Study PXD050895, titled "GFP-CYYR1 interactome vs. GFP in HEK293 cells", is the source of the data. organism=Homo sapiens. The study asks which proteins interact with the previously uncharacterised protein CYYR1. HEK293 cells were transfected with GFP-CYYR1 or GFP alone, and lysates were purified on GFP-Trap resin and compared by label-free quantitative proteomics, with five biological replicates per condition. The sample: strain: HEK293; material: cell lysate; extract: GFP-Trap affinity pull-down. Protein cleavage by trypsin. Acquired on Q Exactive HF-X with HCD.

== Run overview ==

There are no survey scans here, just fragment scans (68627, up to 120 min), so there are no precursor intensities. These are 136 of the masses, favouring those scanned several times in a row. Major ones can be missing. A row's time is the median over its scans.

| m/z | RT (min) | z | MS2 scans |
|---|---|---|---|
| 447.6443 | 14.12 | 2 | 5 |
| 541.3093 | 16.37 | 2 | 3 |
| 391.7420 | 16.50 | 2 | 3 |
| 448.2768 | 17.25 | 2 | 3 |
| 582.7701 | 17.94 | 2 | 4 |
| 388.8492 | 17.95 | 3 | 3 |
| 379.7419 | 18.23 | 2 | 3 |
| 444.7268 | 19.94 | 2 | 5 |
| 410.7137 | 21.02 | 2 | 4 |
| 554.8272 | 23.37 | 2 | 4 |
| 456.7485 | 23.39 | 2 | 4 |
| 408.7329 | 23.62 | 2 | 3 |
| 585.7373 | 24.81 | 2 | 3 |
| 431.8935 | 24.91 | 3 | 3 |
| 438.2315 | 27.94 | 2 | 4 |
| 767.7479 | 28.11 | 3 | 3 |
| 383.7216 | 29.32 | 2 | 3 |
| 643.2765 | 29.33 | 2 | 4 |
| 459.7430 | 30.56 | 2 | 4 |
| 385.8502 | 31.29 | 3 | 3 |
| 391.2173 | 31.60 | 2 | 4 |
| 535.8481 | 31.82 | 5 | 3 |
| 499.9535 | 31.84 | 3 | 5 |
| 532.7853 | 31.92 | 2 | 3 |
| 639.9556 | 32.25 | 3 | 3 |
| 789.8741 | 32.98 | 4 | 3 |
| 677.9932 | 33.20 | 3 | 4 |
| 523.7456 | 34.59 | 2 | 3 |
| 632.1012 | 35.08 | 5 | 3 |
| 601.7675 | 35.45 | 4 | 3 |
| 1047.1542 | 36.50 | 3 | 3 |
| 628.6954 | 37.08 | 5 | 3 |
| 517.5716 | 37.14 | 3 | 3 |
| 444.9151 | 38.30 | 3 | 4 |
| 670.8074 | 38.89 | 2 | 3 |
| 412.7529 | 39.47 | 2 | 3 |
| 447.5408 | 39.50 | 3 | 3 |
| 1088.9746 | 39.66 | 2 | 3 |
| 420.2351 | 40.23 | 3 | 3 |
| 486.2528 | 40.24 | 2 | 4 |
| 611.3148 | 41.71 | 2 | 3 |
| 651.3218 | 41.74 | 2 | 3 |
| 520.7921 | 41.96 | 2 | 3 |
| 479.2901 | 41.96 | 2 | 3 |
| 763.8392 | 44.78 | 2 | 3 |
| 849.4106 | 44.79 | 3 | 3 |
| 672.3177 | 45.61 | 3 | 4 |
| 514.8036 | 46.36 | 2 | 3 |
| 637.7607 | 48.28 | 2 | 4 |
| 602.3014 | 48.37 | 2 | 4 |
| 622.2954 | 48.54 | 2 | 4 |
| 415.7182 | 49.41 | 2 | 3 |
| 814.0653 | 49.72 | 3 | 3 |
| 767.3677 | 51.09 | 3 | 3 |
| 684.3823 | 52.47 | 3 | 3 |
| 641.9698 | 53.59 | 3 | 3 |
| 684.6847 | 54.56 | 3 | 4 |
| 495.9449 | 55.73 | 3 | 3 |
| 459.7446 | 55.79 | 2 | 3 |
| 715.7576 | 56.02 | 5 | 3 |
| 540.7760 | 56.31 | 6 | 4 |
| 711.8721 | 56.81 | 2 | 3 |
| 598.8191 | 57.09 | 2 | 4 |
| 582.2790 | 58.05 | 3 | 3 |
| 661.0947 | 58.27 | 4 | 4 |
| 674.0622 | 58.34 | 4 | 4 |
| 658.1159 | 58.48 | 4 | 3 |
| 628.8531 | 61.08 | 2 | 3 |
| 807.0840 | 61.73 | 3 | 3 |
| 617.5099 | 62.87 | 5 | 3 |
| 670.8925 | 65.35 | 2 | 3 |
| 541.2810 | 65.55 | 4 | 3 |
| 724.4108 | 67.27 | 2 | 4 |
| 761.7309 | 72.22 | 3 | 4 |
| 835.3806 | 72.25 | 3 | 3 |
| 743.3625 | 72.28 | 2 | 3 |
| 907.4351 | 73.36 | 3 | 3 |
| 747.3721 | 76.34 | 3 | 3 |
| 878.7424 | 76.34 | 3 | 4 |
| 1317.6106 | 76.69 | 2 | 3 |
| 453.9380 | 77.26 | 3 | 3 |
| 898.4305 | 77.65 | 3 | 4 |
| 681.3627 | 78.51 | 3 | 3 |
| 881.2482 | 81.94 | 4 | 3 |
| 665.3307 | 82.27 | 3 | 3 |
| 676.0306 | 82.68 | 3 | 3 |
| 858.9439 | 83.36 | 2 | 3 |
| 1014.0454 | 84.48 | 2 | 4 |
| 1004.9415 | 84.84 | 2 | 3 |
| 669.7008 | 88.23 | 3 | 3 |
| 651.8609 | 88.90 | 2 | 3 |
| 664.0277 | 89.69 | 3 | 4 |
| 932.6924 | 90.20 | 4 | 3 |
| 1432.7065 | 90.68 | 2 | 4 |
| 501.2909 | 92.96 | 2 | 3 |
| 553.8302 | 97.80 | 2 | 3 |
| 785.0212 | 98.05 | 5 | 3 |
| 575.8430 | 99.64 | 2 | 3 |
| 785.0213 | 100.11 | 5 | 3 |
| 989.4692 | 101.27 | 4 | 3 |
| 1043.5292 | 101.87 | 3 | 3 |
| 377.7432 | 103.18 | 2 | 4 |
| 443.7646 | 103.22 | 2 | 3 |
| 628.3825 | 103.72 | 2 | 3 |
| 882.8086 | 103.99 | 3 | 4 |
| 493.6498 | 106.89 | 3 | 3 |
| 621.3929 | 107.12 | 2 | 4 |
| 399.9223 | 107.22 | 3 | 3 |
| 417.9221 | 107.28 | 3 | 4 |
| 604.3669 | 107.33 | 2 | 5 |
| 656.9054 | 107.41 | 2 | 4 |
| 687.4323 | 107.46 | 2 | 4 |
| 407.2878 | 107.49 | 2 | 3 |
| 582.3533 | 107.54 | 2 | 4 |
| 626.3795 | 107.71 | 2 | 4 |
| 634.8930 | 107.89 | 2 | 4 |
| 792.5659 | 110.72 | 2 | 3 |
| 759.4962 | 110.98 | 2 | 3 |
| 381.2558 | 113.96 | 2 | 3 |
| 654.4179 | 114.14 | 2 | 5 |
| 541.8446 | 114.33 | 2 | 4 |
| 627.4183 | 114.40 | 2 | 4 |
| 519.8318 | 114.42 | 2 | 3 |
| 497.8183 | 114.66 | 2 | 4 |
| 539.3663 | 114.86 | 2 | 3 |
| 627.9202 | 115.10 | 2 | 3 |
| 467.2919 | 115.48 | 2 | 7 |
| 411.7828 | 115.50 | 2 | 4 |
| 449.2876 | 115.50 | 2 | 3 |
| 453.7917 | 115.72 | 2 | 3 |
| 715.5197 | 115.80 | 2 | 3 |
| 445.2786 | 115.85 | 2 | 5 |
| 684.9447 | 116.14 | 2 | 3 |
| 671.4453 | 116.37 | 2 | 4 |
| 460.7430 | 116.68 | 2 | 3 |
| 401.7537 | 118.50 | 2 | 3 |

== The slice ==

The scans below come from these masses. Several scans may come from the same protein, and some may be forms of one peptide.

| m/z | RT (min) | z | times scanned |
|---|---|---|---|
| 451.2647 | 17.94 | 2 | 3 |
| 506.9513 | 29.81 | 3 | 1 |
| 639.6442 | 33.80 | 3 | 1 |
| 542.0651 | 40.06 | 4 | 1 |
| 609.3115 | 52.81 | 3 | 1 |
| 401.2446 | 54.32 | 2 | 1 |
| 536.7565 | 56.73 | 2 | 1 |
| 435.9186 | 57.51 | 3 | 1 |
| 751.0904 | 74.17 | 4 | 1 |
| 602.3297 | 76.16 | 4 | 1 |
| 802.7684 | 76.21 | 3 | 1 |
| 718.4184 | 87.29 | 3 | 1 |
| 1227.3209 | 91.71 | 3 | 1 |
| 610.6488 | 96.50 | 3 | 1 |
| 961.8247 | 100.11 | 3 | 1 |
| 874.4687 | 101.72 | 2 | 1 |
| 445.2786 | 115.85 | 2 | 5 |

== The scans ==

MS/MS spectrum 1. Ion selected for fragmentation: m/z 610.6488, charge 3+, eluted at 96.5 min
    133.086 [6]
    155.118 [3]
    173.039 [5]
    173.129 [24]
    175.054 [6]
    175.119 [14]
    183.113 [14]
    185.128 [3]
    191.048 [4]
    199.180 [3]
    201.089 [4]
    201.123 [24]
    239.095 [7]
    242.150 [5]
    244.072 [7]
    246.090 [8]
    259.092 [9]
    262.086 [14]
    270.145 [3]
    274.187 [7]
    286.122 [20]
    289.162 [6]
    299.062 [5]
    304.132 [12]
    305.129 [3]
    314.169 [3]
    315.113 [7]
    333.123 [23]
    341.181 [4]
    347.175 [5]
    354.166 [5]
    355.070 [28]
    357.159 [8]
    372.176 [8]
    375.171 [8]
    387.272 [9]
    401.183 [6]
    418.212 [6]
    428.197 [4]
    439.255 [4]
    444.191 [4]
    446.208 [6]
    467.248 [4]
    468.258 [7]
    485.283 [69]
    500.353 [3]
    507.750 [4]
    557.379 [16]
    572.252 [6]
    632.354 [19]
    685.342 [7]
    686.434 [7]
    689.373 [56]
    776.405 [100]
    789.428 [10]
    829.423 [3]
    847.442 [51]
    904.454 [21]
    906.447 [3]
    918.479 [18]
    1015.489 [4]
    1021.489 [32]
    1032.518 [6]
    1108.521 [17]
Fragment matches: {"175.119": "y_1", "259.092": "b_2", "274.187": "y_2", "354.166": "b_3-H2O", "372.176": "b_3", "387.272": "y_3", "467.248": "b_4-H2O", "500.353": "y_4", "507.750": "y_9-H2O^2", "557.379": "y_5", "685.342": "b_6", "789.428": "y_7", "904.454": "y_8", "1015.489": "y_9-NH3", "1032.518": "y_9"}
Matches:
1. EELIAELQDCEGLIVR, secure
From: D-3-phosphoglycerate dehydrogenase (PHGDH, O43175)

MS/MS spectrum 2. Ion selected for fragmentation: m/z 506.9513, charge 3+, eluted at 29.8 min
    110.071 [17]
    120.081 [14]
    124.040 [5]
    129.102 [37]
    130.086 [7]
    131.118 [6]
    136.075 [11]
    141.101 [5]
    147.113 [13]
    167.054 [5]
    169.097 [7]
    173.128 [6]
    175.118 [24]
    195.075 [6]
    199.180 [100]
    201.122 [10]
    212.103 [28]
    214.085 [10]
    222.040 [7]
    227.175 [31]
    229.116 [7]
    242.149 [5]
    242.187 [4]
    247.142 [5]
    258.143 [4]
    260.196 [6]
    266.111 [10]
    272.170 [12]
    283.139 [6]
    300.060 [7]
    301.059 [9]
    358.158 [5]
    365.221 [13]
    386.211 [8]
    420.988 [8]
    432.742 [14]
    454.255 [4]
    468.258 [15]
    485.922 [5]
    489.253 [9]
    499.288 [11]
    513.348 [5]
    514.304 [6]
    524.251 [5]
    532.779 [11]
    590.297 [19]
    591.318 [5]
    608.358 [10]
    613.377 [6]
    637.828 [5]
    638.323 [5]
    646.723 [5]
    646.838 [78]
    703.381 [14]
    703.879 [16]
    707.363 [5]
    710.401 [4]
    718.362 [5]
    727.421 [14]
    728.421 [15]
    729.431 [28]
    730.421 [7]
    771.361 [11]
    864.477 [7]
Fragment matches: {"110.071": "immonium H", "175.118": "y_1", "199.180": "a_2", "201.122": "internal LD-CO", "212.103": "internal NP", "227.175": "b_2", "229.116": "internal LD", "272.170": "y_2", "358.158": "internal LDE", "386.211": "y_3", "432.742": "y_7^2", "468.258": "y_8^2", "514.304": "y_4", "532.779": "y_9^2", "590.297": "y_10^2", "613.377": "y_5", "637.828": "y_11-H2O^2", "638.323": "y_11-NH3^2", "646.838": "y_11^2", "703.381": "y_12^2", "703.879": "y_12^2 iso1", "710.401": "y_6-NH3", "727.421": "y_6", "864.477": "y_7"}
Matches:
1. IILDEAHNVKNPR, secure
From: Transcription termination factor 2 (TTF2, Q9UNY4)

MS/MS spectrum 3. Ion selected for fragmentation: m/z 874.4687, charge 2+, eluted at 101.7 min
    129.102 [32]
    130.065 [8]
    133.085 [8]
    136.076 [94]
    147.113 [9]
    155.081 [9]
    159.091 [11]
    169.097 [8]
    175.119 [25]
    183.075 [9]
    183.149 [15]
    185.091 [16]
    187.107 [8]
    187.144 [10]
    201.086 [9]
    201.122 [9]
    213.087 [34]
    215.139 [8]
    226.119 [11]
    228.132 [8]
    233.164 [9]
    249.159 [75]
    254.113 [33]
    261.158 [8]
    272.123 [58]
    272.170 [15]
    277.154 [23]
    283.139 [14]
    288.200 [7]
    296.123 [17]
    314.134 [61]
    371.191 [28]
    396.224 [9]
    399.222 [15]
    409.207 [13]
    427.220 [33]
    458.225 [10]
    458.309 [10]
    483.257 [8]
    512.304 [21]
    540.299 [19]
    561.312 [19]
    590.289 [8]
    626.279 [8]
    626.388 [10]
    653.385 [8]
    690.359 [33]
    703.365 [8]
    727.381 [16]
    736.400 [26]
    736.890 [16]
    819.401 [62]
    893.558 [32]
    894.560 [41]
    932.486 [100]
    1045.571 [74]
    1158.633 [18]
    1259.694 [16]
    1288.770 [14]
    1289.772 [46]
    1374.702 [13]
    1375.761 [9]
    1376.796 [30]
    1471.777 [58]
Fragment matches: {"136.076": "immonium Y", "175.119": "y_1", "185.091": "internal PD-CO", "187.144": "internal TL-CO", "213.087": "internal PD", "215.139": "internal TL", "249.159": "a_2", "277.154": "b_2", "288.200": "y_2", "296.123": "internal PDT-H2O", "314.134": "internal PDT", "427.220": "internal LPDT", "458.225": "y_8-NH3^2", "458.309": "y_4", "540.299": "internal PDTLL", "561.312": "y_5", "590.289": "b_5", "653.385": "internal PDTLLL", "690.359": "y_6", "703.365": "b_6", "727.381": "y_13-H2O^2", "736.400": "y_13^2", "819.401": "y_7", "932.486": "y_8", "1045.571": "y_9", "1259.694": "y_11", "1471.777": "y_13"}
Matches:
1. YLPDTLLLEECGLLR, secure
From: Catechol O-methyltransferase (COMT, P21964)

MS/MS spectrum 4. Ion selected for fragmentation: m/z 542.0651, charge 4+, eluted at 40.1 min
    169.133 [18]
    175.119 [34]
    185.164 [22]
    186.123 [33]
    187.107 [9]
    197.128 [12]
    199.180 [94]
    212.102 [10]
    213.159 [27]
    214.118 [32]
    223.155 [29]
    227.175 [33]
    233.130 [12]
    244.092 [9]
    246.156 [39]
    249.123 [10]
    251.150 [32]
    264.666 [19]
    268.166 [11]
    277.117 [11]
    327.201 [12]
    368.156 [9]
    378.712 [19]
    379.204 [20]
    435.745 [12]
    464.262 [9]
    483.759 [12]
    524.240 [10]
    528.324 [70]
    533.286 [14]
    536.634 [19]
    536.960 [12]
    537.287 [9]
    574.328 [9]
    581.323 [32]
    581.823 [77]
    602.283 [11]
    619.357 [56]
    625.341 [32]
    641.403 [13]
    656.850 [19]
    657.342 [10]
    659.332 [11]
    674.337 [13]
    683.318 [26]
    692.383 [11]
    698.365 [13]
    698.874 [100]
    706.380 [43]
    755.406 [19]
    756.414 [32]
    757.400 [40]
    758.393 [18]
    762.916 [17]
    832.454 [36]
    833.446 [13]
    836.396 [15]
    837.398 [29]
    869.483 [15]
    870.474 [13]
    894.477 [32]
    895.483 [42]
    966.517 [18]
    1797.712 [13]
Fragment matches: {"264.666": "y_4^2", "528.324": "y_4", "641.403": "y_5", "656.850": "b_12^2", "706.380": "b_13^2", "762.916": "b_14^2"}
Matches:
1. TKDQLDSTGRPLVILPQRK, uncertain
From: Transcription termination factor 2 (TTF2, Q9UNY4), if the peptide is right

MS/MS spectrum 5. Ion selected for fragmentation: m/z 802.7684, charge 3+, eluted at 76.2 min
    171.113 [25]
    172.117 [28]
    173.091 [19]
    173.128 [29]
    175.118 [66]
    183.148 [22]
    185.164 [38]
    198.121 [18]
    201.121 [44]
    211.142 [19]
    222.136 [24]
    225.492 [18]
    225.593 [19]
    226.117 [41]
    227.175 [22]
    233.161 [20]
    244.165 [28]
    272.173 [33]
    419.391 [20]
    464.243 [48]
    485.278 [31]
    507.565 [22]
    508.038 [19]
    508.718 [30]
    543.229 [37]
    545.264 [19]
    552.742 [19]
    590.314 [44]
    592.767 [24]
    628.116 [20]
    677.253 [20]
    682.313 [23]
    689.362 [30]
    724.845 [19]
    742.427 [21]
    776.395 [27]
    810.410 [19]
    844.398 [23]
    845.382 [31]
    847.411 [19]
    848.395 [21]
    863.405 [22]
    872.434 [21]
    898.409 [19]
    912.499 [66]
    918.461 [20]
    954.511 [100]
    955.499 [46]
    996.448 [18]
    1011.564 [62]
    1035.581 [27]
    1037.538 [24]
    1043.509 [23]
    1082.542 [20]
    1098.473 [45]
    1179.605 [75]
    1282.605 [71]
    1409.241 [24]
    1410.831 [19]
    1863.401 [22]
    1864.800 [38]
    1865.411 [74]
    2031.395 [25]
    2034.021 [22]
Fragment matches: {"175.118": "y_1", "226.117": "internal PGA", "590.314": "y_11^2", "689.362": "y_13-H2O^2", "742.427": "y_6", "912.499": "b_9", "954.511": "y_8", "1011.564": "b_10", "1082.542": "y_10", "1179.605": "y_11", "1282.605": "y_12"}
Matches:
1. KGTVLLADNVICPGAPDFLAHVR, probable
From: Catechol O-methyltransferase (COMT, P21964)

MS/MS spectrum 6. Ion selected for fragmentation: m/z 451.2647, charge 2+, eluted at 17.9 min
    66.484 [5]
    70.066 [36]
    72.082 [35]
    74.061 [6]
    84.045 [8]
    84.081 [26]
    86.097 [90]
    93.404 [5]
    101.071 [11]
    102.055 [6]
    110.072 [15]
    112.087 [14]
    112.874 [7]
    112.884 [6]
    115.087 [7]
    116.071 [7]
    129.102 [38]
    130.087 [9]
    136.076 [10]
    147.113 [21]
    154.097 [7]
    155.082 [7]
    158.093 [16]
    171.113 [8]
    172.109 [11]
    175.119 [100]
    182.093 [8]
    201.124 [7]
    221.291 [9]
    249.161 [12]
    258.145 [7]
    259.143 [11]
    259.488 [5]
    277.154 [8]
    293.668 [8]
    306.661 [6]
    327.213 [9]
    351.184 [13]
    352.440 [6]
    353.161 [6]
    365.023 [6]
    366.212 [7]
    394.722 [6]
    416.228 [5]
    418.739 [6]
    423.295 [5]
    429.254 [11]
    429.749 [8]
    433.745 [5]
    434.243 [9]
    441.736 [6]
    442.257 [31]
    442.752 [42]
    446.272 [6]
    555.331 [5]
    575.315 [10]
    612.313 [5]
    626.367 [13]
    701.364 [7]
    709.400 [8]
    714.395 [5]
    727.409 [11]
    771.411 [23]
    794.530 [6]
Fragment matches: {"72.082": "immonium V", "74.061": "immonium T", "84.045": "immonium E-H2O", "86.097": "immonium L/I", "102.055": "immonium E", "112.087": "immonium R-NH3", "158.093": "y_1-NH3", "171.113": "b_2", "175.119": "y_1", "259.143": "y_2-NH3", "327.213": "b_3", "366.212": "y_6^2", "394.722": "y_7^2", "442.257": "p-H2O^2", "442.752": "p-NH3^2", "446.272": "y_4", "555.331": "b_5", "575.315": "y_5", "626.367": "b_6", "709.400": "b_7-H2O", "714.395": "y_6-NH3", "727.409": "b_7", "771.411": "y_7-NH3"}
Matches:
1. IGREVATR, secure
From: D-3-phosphoglycerate dehydrogenase (PHGDH, O43175)

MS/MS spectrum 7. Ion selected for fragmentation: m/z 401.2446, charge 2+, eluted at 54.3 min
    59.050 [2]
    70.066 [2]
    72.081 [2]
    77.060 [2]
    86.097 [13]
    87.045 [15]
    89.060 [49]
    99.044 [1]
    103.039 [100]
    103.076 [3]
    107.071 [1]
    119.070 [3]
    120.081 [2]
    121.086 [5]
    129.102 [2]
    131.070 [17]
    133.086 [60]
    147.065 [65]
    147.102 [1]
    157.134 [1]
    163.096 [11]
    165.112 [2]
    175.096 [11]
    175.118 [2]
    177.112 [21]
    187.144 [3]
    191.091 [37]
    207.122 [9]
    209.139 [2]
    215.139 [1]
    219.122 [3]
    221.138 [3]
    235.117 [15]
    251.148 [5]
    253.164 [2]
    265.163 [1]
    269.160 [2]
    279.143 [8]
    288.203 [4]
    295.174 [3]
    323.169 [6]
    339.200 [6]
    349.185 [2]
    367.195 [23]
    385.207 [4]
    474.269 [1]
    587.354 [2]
Fragment matches: {"86.097": "immonium L/I", "175.118": "y_1", "187.144": "a_2", "215.139": "b_2", "288.203": "y_2", "474.269": "y_4", "587.354": "y_5"}
Matches:
1. LTLADLR, favoured
2. TIADIIR, outside chance
From: Transcription termination factor 2 (TTF2, Q9UNY4), if the peptide is right

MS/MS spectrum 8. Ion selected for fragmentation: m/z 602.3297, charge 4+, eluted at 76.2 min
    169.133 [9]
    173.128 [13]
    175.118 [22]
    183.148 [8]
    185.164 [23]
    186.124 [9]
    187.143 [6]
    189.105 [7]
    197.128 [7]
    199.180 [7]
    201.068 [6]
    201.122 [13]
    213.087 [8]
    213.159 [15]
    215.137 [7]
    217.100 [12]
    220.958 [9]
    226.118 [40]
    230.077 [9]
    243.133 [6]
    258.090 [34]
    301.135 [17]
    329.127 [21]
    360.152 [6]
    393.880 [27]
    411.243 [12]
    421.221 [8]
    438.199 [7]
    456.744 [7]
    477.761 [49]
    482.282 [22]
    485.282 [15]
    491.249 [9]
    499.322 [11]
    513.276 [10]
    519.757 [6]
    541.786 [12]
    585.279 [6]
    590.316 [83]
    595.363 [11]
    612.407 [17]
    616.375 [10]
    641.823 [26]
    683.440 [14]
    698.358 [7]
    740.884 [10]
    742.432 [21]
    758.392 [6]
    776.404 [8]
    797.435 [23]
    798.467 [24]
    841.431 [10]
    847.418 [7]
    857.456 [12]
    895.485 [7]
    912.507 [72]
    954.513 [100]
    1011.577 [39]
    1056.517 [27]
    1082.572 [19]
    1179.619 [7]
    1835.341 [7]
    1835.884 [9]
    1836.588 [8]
Same neutral mass as scan 5, in a different charge state and at about the same time. The peaks in common include scan 5's b_9, b_10, y_1, y_6, y_8, y_11 and y_11^2.
Fragment matches: {"173.128": "internal TV-CO", "175.118": "y_1", "185.164": "internal VL-CO", "186.124": "b_2", "189.105": "internal IC-CO", "201.068": "internal CP", "201.122": "internal TV", "213.087": "internal PD", "213.159": "internal VL", "217.100": "internal IC", "226.118": "internal PGA", "230.077": "internal DN", "258.090": "internal CPG", "329.127": "internal CPGA", "360.152": "internal PDF", "393.880": "y_11^3", "411.243": "y_3", "438.199": "internal PGAPD", "477.761": "y_8^2", "482.282": "y_4", "499.322": "b_5", "513.276": "y_9^2", "541.786": "y_10^2", "590.316": "y_11^2", "595.363": "y_5", "612.407": "b_6", "641.823": "y_12^2", "683.440": "b_7", "698.358": "y_13^2", "742.432": "y_6", "798.467": "b_8", "857.456": "y_7", "895.485": "b_9-NH3", "912.507": "b_9", "954.513": "y_8", "1011.577": "b_10", "1082.572": "y_10", "1179.619": "y_11"}
Matches:
1. KGTVLLADNVICPGAPDFLAHVR, secure
From: Catechol O-methyltransferase (COMT, P21964)

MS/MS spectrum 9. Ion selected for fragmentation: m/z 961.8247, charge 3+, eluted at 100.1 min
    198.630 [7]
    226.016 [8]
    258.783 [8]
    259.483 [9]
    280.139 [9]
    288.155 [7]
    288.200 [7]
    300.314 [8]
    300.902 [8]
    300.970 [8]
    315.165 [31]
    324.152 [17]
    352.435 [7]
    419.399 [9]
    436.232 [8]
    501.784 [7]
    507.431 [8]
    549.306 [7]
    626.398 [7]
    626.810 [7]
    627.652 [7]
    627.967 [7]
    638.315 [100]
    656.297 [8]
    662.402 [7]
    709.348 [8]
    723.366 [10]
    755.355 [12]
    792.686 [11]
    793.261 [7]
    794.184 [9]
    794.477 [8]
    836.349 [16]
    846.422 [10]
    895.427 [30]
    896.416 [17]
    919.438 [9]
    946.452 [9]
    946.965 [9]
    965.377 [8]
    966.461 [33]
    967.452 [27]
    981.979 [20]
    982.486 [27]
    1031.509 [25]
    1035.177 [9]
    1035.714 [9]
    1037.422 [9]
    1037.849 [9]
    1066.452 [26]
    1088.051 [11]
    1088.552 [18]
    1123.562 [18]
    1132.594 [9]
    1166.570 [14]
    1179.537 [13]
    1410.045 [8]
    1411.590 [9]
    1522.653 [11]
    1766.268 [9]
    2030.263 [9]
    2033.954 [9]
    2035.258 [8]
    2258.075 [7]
Fragment matches: {"280.139": "b_3", "315.165": "y_3", "324.152": "internal PPE", "436.232": "b_5", "549.306": "b_6", "638.315": "y_6", "662.402": "b_7", "709.348": "y_7", "846.422": "b_16^2", "946.452": "b_18^2", "981.979": "b_19^2", "982.486": "b_19^2 iso1", "1031.509": "b_20^2", "1088.051": "b_21^2", "1088.552": "b_21^2 iso1", "1123.562": "b_22^2"}
Matches:
1. AAHGVLLQALDEMRADAEAVLAPPEPAQ, probable
From: Immunity-related GTPase family Q protein (IRGQ, Q8WZA9)

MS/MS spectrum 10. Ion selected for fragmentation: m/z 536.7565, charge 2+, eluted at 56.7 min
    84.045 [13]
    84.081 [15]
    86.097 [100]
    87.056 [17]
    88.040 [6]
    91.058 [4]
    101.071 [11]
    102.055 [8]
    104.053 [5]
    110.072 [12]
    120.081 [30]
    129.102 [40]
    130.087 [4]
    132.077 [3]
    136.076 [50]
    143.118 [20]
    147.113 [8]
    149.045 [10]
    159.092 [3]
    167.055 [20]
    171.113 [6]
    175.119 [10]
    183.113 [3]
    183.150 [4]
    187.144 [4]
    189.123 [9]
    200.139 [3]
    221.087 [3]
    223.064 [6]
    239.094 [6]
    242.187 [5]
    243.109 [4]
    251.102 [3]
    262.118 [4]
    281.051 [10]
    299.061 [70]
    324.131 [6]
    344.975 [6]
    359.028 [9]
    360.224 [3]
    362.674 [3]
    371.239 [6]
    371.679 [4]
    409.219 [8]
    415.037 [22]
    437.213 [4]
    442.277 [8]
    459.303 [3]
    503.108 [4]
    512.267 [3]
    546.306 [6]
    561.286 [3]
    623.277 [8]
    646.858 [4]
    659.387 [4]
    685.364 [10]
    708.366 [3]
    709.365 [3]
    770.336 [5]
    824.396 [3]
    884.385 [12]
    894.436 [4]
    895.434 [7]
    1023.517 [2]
Fragment matches: {"84.045": "immonium E-H2O", "86.097": "immonium L/I", "87.056": "immonium N", "102.055": "immonium E", "110.072": "immonium H", "120.081": "immonium F", "171.113": "y_2-H2O", "189.123": "y_2", "324.131": "b_3", "409.219": "a_4", "437.213": "b_4", "623.277": "b_6", "770.336": "b_7", "884.385": "b_8"}
Matches:
1. GEHLGEFNLG, favoured
From: Phosphatidylserine decarboxylase proenzyme, mitochondrial (PISD, Q9UG56), if the peptide is right

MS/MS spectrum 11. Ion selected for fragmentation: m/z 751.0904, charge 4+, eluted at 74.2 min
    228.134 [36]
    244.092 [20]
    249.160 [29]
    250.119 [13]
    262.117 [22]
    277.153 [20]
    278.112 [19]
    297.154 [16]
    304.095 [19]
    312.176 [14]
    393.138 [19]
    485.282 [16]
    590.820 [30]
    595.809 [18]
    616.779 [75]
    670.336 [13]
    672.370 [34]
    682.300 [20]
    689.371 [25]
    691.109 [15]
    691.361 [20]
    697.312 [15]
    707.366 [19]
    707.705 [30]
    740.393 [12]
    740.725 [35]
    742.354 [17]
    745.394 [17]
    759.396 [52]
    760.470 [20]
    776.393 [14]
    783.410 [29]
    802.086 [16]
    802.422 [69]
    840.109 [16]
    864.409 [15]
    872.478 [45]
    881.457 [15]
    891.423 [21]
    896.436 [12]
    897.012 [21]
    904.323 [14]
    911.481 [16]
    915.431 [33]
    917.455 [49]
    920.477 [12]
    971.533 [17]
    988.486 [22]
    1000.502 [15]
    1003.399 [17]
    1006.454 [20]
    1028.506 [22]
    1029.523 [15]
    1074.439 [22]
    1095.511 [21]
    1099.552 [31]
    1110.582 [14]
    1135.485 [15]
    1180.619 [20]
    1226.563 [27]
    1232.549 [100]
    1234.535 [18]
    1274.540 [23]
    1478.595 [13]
Fragment matches: {"304.095": "b_3", "312.176": "y_2", "393.138": "internal NYD", "616.779": "y_10^2", "682.300": "y_11^2", "689.371": "y_5", "891.423": "y_7", "915.431": "b_8", "1006.454": "y_8", "1028.506": "b_9", "1099.552": "b_10", "1135.485": "y_9", "1232.549": "y_10"}
Matches:
1. GMDIERVNIAFNYDMPEDSDTYLHR, secure
From: Spliceosome RNA helicase DDX39B (DDX39B, Q13838)

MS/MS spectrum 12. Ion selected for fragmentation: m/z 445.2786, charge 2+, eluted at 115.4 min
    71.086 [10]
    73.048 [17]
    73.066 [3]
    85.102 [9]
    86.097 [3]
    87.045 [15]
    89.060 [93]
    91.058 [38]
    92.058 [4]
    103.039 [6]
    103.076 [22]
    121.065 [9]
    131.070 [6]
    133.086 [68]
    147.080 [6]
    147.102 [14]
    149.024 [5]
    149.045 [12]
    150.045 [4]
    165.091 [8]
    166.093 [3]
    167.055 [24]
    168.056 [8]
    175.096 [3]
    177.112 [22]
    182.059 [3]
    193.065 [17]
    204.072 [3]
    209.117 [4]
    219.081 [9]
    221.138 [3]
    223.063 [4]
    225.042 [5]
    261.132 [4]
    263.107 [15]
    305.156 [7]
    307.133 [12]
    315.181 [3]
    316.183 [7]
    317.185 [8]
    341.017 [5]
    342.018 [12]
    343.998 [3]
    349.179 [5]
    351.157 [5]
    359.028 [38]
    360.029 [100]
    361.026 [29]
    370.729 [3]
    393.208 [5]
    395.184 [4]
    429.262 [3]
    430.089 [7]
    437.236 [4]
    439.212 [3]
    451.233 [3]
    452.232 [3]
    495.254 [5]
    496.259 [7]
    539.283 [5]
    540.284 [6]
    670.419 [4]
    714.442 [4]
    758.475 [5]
Fragment matches: none made
Matches: no peptide assigned

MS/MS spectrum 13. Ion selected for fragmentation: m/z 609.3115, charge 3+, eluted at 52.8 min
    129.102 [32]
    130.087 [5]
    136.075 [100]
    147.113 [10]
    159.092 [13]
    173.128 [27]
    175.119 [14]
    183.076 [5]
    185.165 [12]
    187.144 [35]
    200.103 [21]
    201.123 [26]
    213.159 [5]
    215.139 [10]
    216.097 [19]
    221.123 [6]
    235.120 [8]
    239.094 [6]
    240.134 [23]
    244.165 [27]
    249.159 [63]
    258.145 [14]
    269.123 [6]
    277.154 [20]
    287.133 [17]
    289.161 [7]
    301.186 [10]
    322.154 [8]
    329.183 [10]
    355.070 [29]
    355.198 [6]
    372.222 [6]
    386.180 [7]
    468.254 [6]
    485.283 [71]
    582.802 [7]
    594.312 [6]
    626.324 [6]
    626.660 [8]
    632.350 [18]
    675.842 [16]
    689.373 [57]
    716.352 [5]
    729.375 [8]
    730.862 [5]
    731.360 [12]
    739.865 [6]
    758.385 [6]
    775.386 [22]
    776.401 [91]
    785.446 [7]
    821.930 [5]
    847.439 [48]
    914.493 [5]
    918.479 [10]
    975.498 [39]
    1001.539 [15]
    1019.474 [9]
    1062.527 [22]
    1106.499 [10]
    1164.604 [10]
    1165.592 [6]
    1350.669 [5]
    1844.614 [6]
Fragment matches: {"129.102": "y_1-H2O", "130.087": "y_1-NH3", "136.075": "immonium Y", "147.113": "y_1", "159.092": "immonium W", "244.165": "y_2", "249.159": "a_2", "277.154": "b_2", "386.180": "internal AQW", "582.802": "y_10^2", "675.842": "y_11^2", "730.862": "y_12-H2O^2", "731.360": "y_12-NH3^2", "739.865": "y_12^2", "775.386": "y_13^2", "914.493": "y_8", "1001.539": "y_9", "1164.604": "y_10", "1350.669": "y_11"}
Matches:
1. YLAQWYSETNGRIPK, secure
From: NEDD8-activating enzyme E1 regulatory subunit (NAE1, Q13564)

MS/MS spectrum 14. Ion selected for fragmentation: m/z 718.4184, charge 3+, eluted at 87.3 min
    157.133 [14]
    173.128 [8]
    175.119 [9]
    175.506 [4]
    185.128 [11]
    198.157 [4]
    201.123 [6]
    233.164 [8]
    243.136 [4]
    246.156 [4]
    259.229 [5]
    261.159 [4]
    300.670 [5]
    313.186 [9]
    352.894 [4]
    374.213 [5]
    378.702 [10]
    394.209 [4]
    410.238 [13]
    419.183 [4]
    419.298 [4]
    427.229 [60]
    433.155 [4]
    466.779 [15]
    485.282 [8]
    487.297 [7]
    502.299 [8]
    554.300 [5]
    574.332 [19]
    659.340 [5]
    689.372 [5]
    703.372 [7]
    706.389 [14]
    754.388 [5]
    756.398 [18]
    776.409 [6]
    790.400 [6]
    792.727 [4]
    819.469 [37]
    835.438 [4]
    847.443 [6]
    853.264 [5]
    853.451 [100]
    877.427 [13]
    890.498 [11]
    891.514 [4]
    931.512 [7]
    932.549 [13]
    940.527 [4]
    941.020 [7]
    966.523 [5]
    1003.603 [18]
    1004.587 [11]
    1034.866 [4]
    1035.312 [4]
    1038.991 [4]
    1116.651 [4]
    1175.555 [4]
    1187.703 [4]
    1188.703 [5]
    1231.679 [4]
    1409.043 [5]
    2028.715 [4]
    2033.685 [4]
Fragment matches: {"157.133": "a_2", "175.119": "y_1", "185.128": "b_2", "246.156": "y_2", "378.702": "y_8^2", "394.209": "internal PPAQ", "427.229": "y_9^2", "659.340": "y_7", "689.372": "b_8-NH3", "706.389": "b_8", "756.398": "y_8", "835.438": "y_9-H2O", "853.451": "y_9", "890.498": "b_10", "966.523": "y_10", "1003.603": "b_11", "1187.703": "b_13", "1188.703": "b_13 iso1"}
Matches:
1. ALPPAQAGALLLALPPASPSAAR, probable
From: Immunity-related GTPase family Q protein (IRGQ, Q8WZA9)
Likely also present: LAQLELENKELRELLSISSESLQAR, charge 4, m/z 718.15; its peaks: b_3 313.186, y_3 374.213, y_4 487.297, y_5 574.332, y_6 703.372, y_7 790.400

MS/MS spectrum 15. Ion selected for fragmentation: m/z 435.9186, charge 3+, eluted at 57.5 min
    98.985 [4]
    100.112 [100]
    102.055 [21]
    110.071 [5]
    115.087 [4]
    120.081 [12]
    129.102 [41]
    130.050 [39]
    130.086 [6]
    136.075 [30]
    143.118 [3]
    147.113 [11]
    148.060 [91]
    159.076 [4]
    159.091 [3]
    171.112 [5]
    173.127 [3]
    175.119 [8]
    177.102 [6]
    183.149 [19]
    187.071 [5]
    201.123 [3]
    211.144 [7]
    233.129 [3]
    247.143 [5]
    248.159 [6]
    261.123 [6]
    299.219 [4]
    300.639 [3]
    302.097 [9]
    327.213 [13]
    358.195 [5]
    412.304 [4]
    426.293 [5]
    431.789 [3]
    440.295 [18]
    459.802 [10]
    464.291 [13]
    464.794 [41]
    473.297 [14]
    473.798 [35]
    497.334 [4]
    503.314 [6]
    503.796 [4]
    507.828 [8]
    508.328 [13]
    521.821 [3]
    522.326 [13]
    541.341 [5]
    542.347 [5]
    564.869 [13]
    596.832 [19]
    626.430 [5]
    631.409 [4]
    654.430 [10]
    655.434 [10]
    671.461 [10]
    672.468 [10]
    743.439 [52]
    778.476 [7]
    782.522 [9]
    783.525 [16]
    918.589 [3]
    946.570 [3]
Fragment matches: {"102.055": "immonium E", "120.081": "immonium F", "129.102": "y_1-H2O", "130.086": "y_1-NH3", "143.118": "a_2", "147.113": "y_1", "171.112": "b_2", "248.159": "y_2", "503.314": "y_5", "503.796": "y_9^2", "596.832": "y_11^2", "631.409": "y_6", "778.476": "y_7"}
Matches:
1. LGEDIFKGVVTK, probable
From: Coiled-coil domain-containing protein 138 (CCDC138, Q96M89)

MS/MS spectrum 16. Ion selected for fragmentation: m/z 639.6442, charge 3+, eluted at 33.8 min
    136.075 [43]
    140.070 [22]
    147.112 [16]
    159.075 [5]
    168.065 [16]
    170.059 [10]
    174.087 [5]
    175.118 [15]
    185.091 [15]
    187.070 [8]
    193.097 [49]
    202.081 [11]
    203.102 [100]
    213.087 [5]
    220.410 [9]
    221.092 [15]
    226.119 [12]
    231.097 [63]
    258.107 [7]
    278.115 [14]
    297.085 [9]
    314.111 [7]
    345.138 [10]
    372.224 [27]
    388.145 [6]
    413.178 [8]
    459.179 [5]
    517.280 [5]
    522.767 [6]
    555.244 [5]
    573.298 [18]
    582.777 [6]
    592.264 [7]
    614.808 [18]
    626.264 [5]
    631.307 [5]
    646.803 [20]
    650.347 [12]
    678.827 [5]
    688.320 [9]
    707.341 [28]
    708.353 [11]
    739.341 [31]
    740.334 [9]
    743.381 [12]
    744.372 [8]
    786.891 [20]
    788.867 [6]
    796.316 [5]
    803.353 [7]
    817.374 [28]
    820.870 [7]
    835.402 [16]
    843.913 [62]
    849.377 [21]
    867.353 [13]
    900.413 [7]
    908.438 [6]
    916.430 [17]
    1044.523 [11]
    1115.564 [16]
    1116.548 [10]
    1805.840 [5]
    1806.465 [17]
Fragment matches: {"147.112": "y_1", "159.075": "internal GE-CO", "174.087": "internal NS-CO", "187.070": "internal GE", "202.081": "internal NS", "203.102": "a_2", "213.087": "b_2-H2O", "226.119": "internal PQ", "231.097": "b_2", "258.107": "internal GEA", "345.138": "b_3", "372.224": "y_3", "388.145": "internal ENSG", "522.767": "y_9^2", "573.298": "y_5", "650.347": "y_12^2", "688.320": "y_6", "743.381": "y_14^2", "786.891": "y_15^2", "817.374": "y_7", "835.402": "y_16-NH3^2", "843.913": "y_16^2", "908.438": "y_17^2", "916.430": "y_8", "1044.523": "y_9", "1115.564": "y_10"}
Matches:
1. TENSGEALAKVEDSNPQK, secure
From: Thymocyte nuclear protein 1 (THYN1, Q9P016)

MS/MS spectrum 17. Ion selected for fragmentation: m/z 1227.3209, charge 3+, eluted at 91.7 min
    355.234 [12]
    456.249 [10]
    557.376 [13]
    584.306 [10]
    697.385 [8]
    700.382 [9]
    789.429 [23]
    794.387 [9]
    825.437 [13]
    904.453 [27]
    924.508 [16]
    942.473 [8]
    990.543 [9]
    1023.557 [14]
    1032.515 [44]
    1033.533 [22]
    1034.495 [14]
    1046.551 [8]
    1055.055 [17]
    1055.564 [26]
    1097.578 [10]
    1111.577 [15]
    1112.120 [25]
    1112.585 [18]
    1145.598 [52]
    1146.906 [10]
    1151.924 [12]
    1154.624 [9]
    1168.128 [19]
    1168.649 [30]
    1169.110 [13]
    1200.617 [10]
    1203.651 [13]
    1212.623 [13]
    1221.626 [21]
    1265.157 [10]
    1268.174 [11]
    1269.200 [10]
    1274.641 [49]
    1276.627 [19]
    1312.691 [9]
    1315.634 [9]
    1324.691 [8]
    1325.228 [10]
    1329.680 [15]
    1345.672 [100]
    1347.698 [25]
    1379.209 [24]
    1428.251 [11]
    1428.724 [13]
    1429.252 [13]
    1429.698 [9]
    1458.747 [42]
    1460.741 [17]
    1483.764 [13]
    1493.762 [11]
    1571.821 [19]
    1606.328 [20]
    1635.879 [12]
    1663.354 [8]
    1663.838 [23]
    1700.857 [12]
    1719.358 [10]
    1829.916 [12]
Compared with scan 1, the neutral mass is about 1850.02 Da heavier. The peaks in common include scan 1's y_5, y_7, y_8 and y_9.
Fragment matches: {"355.234": "b_3", "557.376": "y_5", "584.306": "b_6", "697.385": "b_7", "789.429": "y_7", "825.437": "b_8", "904.453": "y_8", "924.508": "b_9", "990.543": "b_18^2", "1023.557": "b_10", "1032.515": "y_9", "1046.551": "b_19-NH3^2", "1055.055": "b_19^2", "1055.564": "b_19^2 iso1", "1111.577": "b_20^2", "1145.598": "y_10", "1151.924": "y_31^3", "1168.128": "b_21^2", "1200.617": "y_21^2", "1203.651": "b_22^2", "1221.626": "p-NH3^3", "1268.174": "b_23^2", "1274.641": "y_11", "1345.672": "y_12", "1428.251": "y_25^2", "1458.747": "y_13", "1483.764": "y_26-NH3^2", "1571.821": "y_14", "1635.879": "b_15", "1663.354": "y_30^2", "1700.857": "y_15", "1829.916": "y_16"}
Matches:
1. ILQDGGLQVVEKQNLSKEELIAELQDCEGLIVR, secure
From: D-3-phosphoglycerate dehydrogenase (PHGDH, O43175)

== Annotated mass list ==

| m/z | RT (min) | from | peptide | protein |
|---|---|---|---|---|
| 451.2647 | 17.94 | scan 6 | IGREVATR | PHGDH |
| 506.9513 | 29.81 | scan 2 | IILDEAHNVKNPR | TTF2 |
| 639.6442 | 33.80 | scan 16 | TENSGEALAKVEDSNPQK | THYN1 |
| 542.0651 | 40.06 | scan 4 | TKDQLDSTGRPLVILPQRK (uncertain) | TTF2, if the peptide is right |
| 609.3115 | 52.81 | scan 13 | YLAQWYSETNGRIPK | NAE1 |
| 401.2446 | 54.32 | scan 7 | LTLADLR (uncertain) | TTF2, if the peptide is right |
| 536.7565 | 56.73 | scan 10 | GEHLGEFNLG (uncertain) | PISD, if the peptide is right |
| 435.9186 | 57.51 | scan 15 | LGEDIFKGVVTK | CCDC138 |
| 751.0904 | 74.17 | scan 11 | GMDIERVNIAFNYDMPEDSDTYLHR | DDX39B |
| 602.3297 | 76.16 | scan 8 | KGTVLLADNVICPGAPDFLAHVR | COMT |
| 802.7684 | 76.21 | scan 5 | KGTVLLADNVICPGAPDFLAHVR | COMT |
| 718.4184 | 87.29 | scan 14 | ALPPAQAGALLLALPPASPSAAR | IRGQ |
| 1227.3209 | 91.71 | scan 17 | ILQDGGLQVVEKQNLSKEELIAELQDCEGLIVR | PHGDH |
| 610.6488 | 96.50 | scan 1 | EELIAELQDCEGLIVR | PHGDH |
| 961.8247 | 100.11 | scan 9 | AAHGVLLQALDEMRADAEAVLAPPEPAQ | IRGQ |
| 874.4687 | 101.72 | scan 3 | YLPDTLLLEECGLLR | COMT |
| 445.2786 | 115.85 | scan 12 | unknown | - |

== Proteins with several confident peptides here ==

- Scans 1, 6 and 17: 3 peptides of D-3-phosphoglycerate dehydrogenase (PHGDH, O43175). These scans cover residues 22-54 and 156-163 of its 533 residues.
- Scans 3, 5 and 8: 2 peptides of Catechol O-methyltransferase (COMT, P21964). These scans cover residues 197-234 of its 271 residues.
- Scans 9 and 14: 2 peptides of Immunity-related GTPase family Q protein (IRGQ, Q8WZA9). These scans cover residues 449-471 and 596-623 of its 623 residues.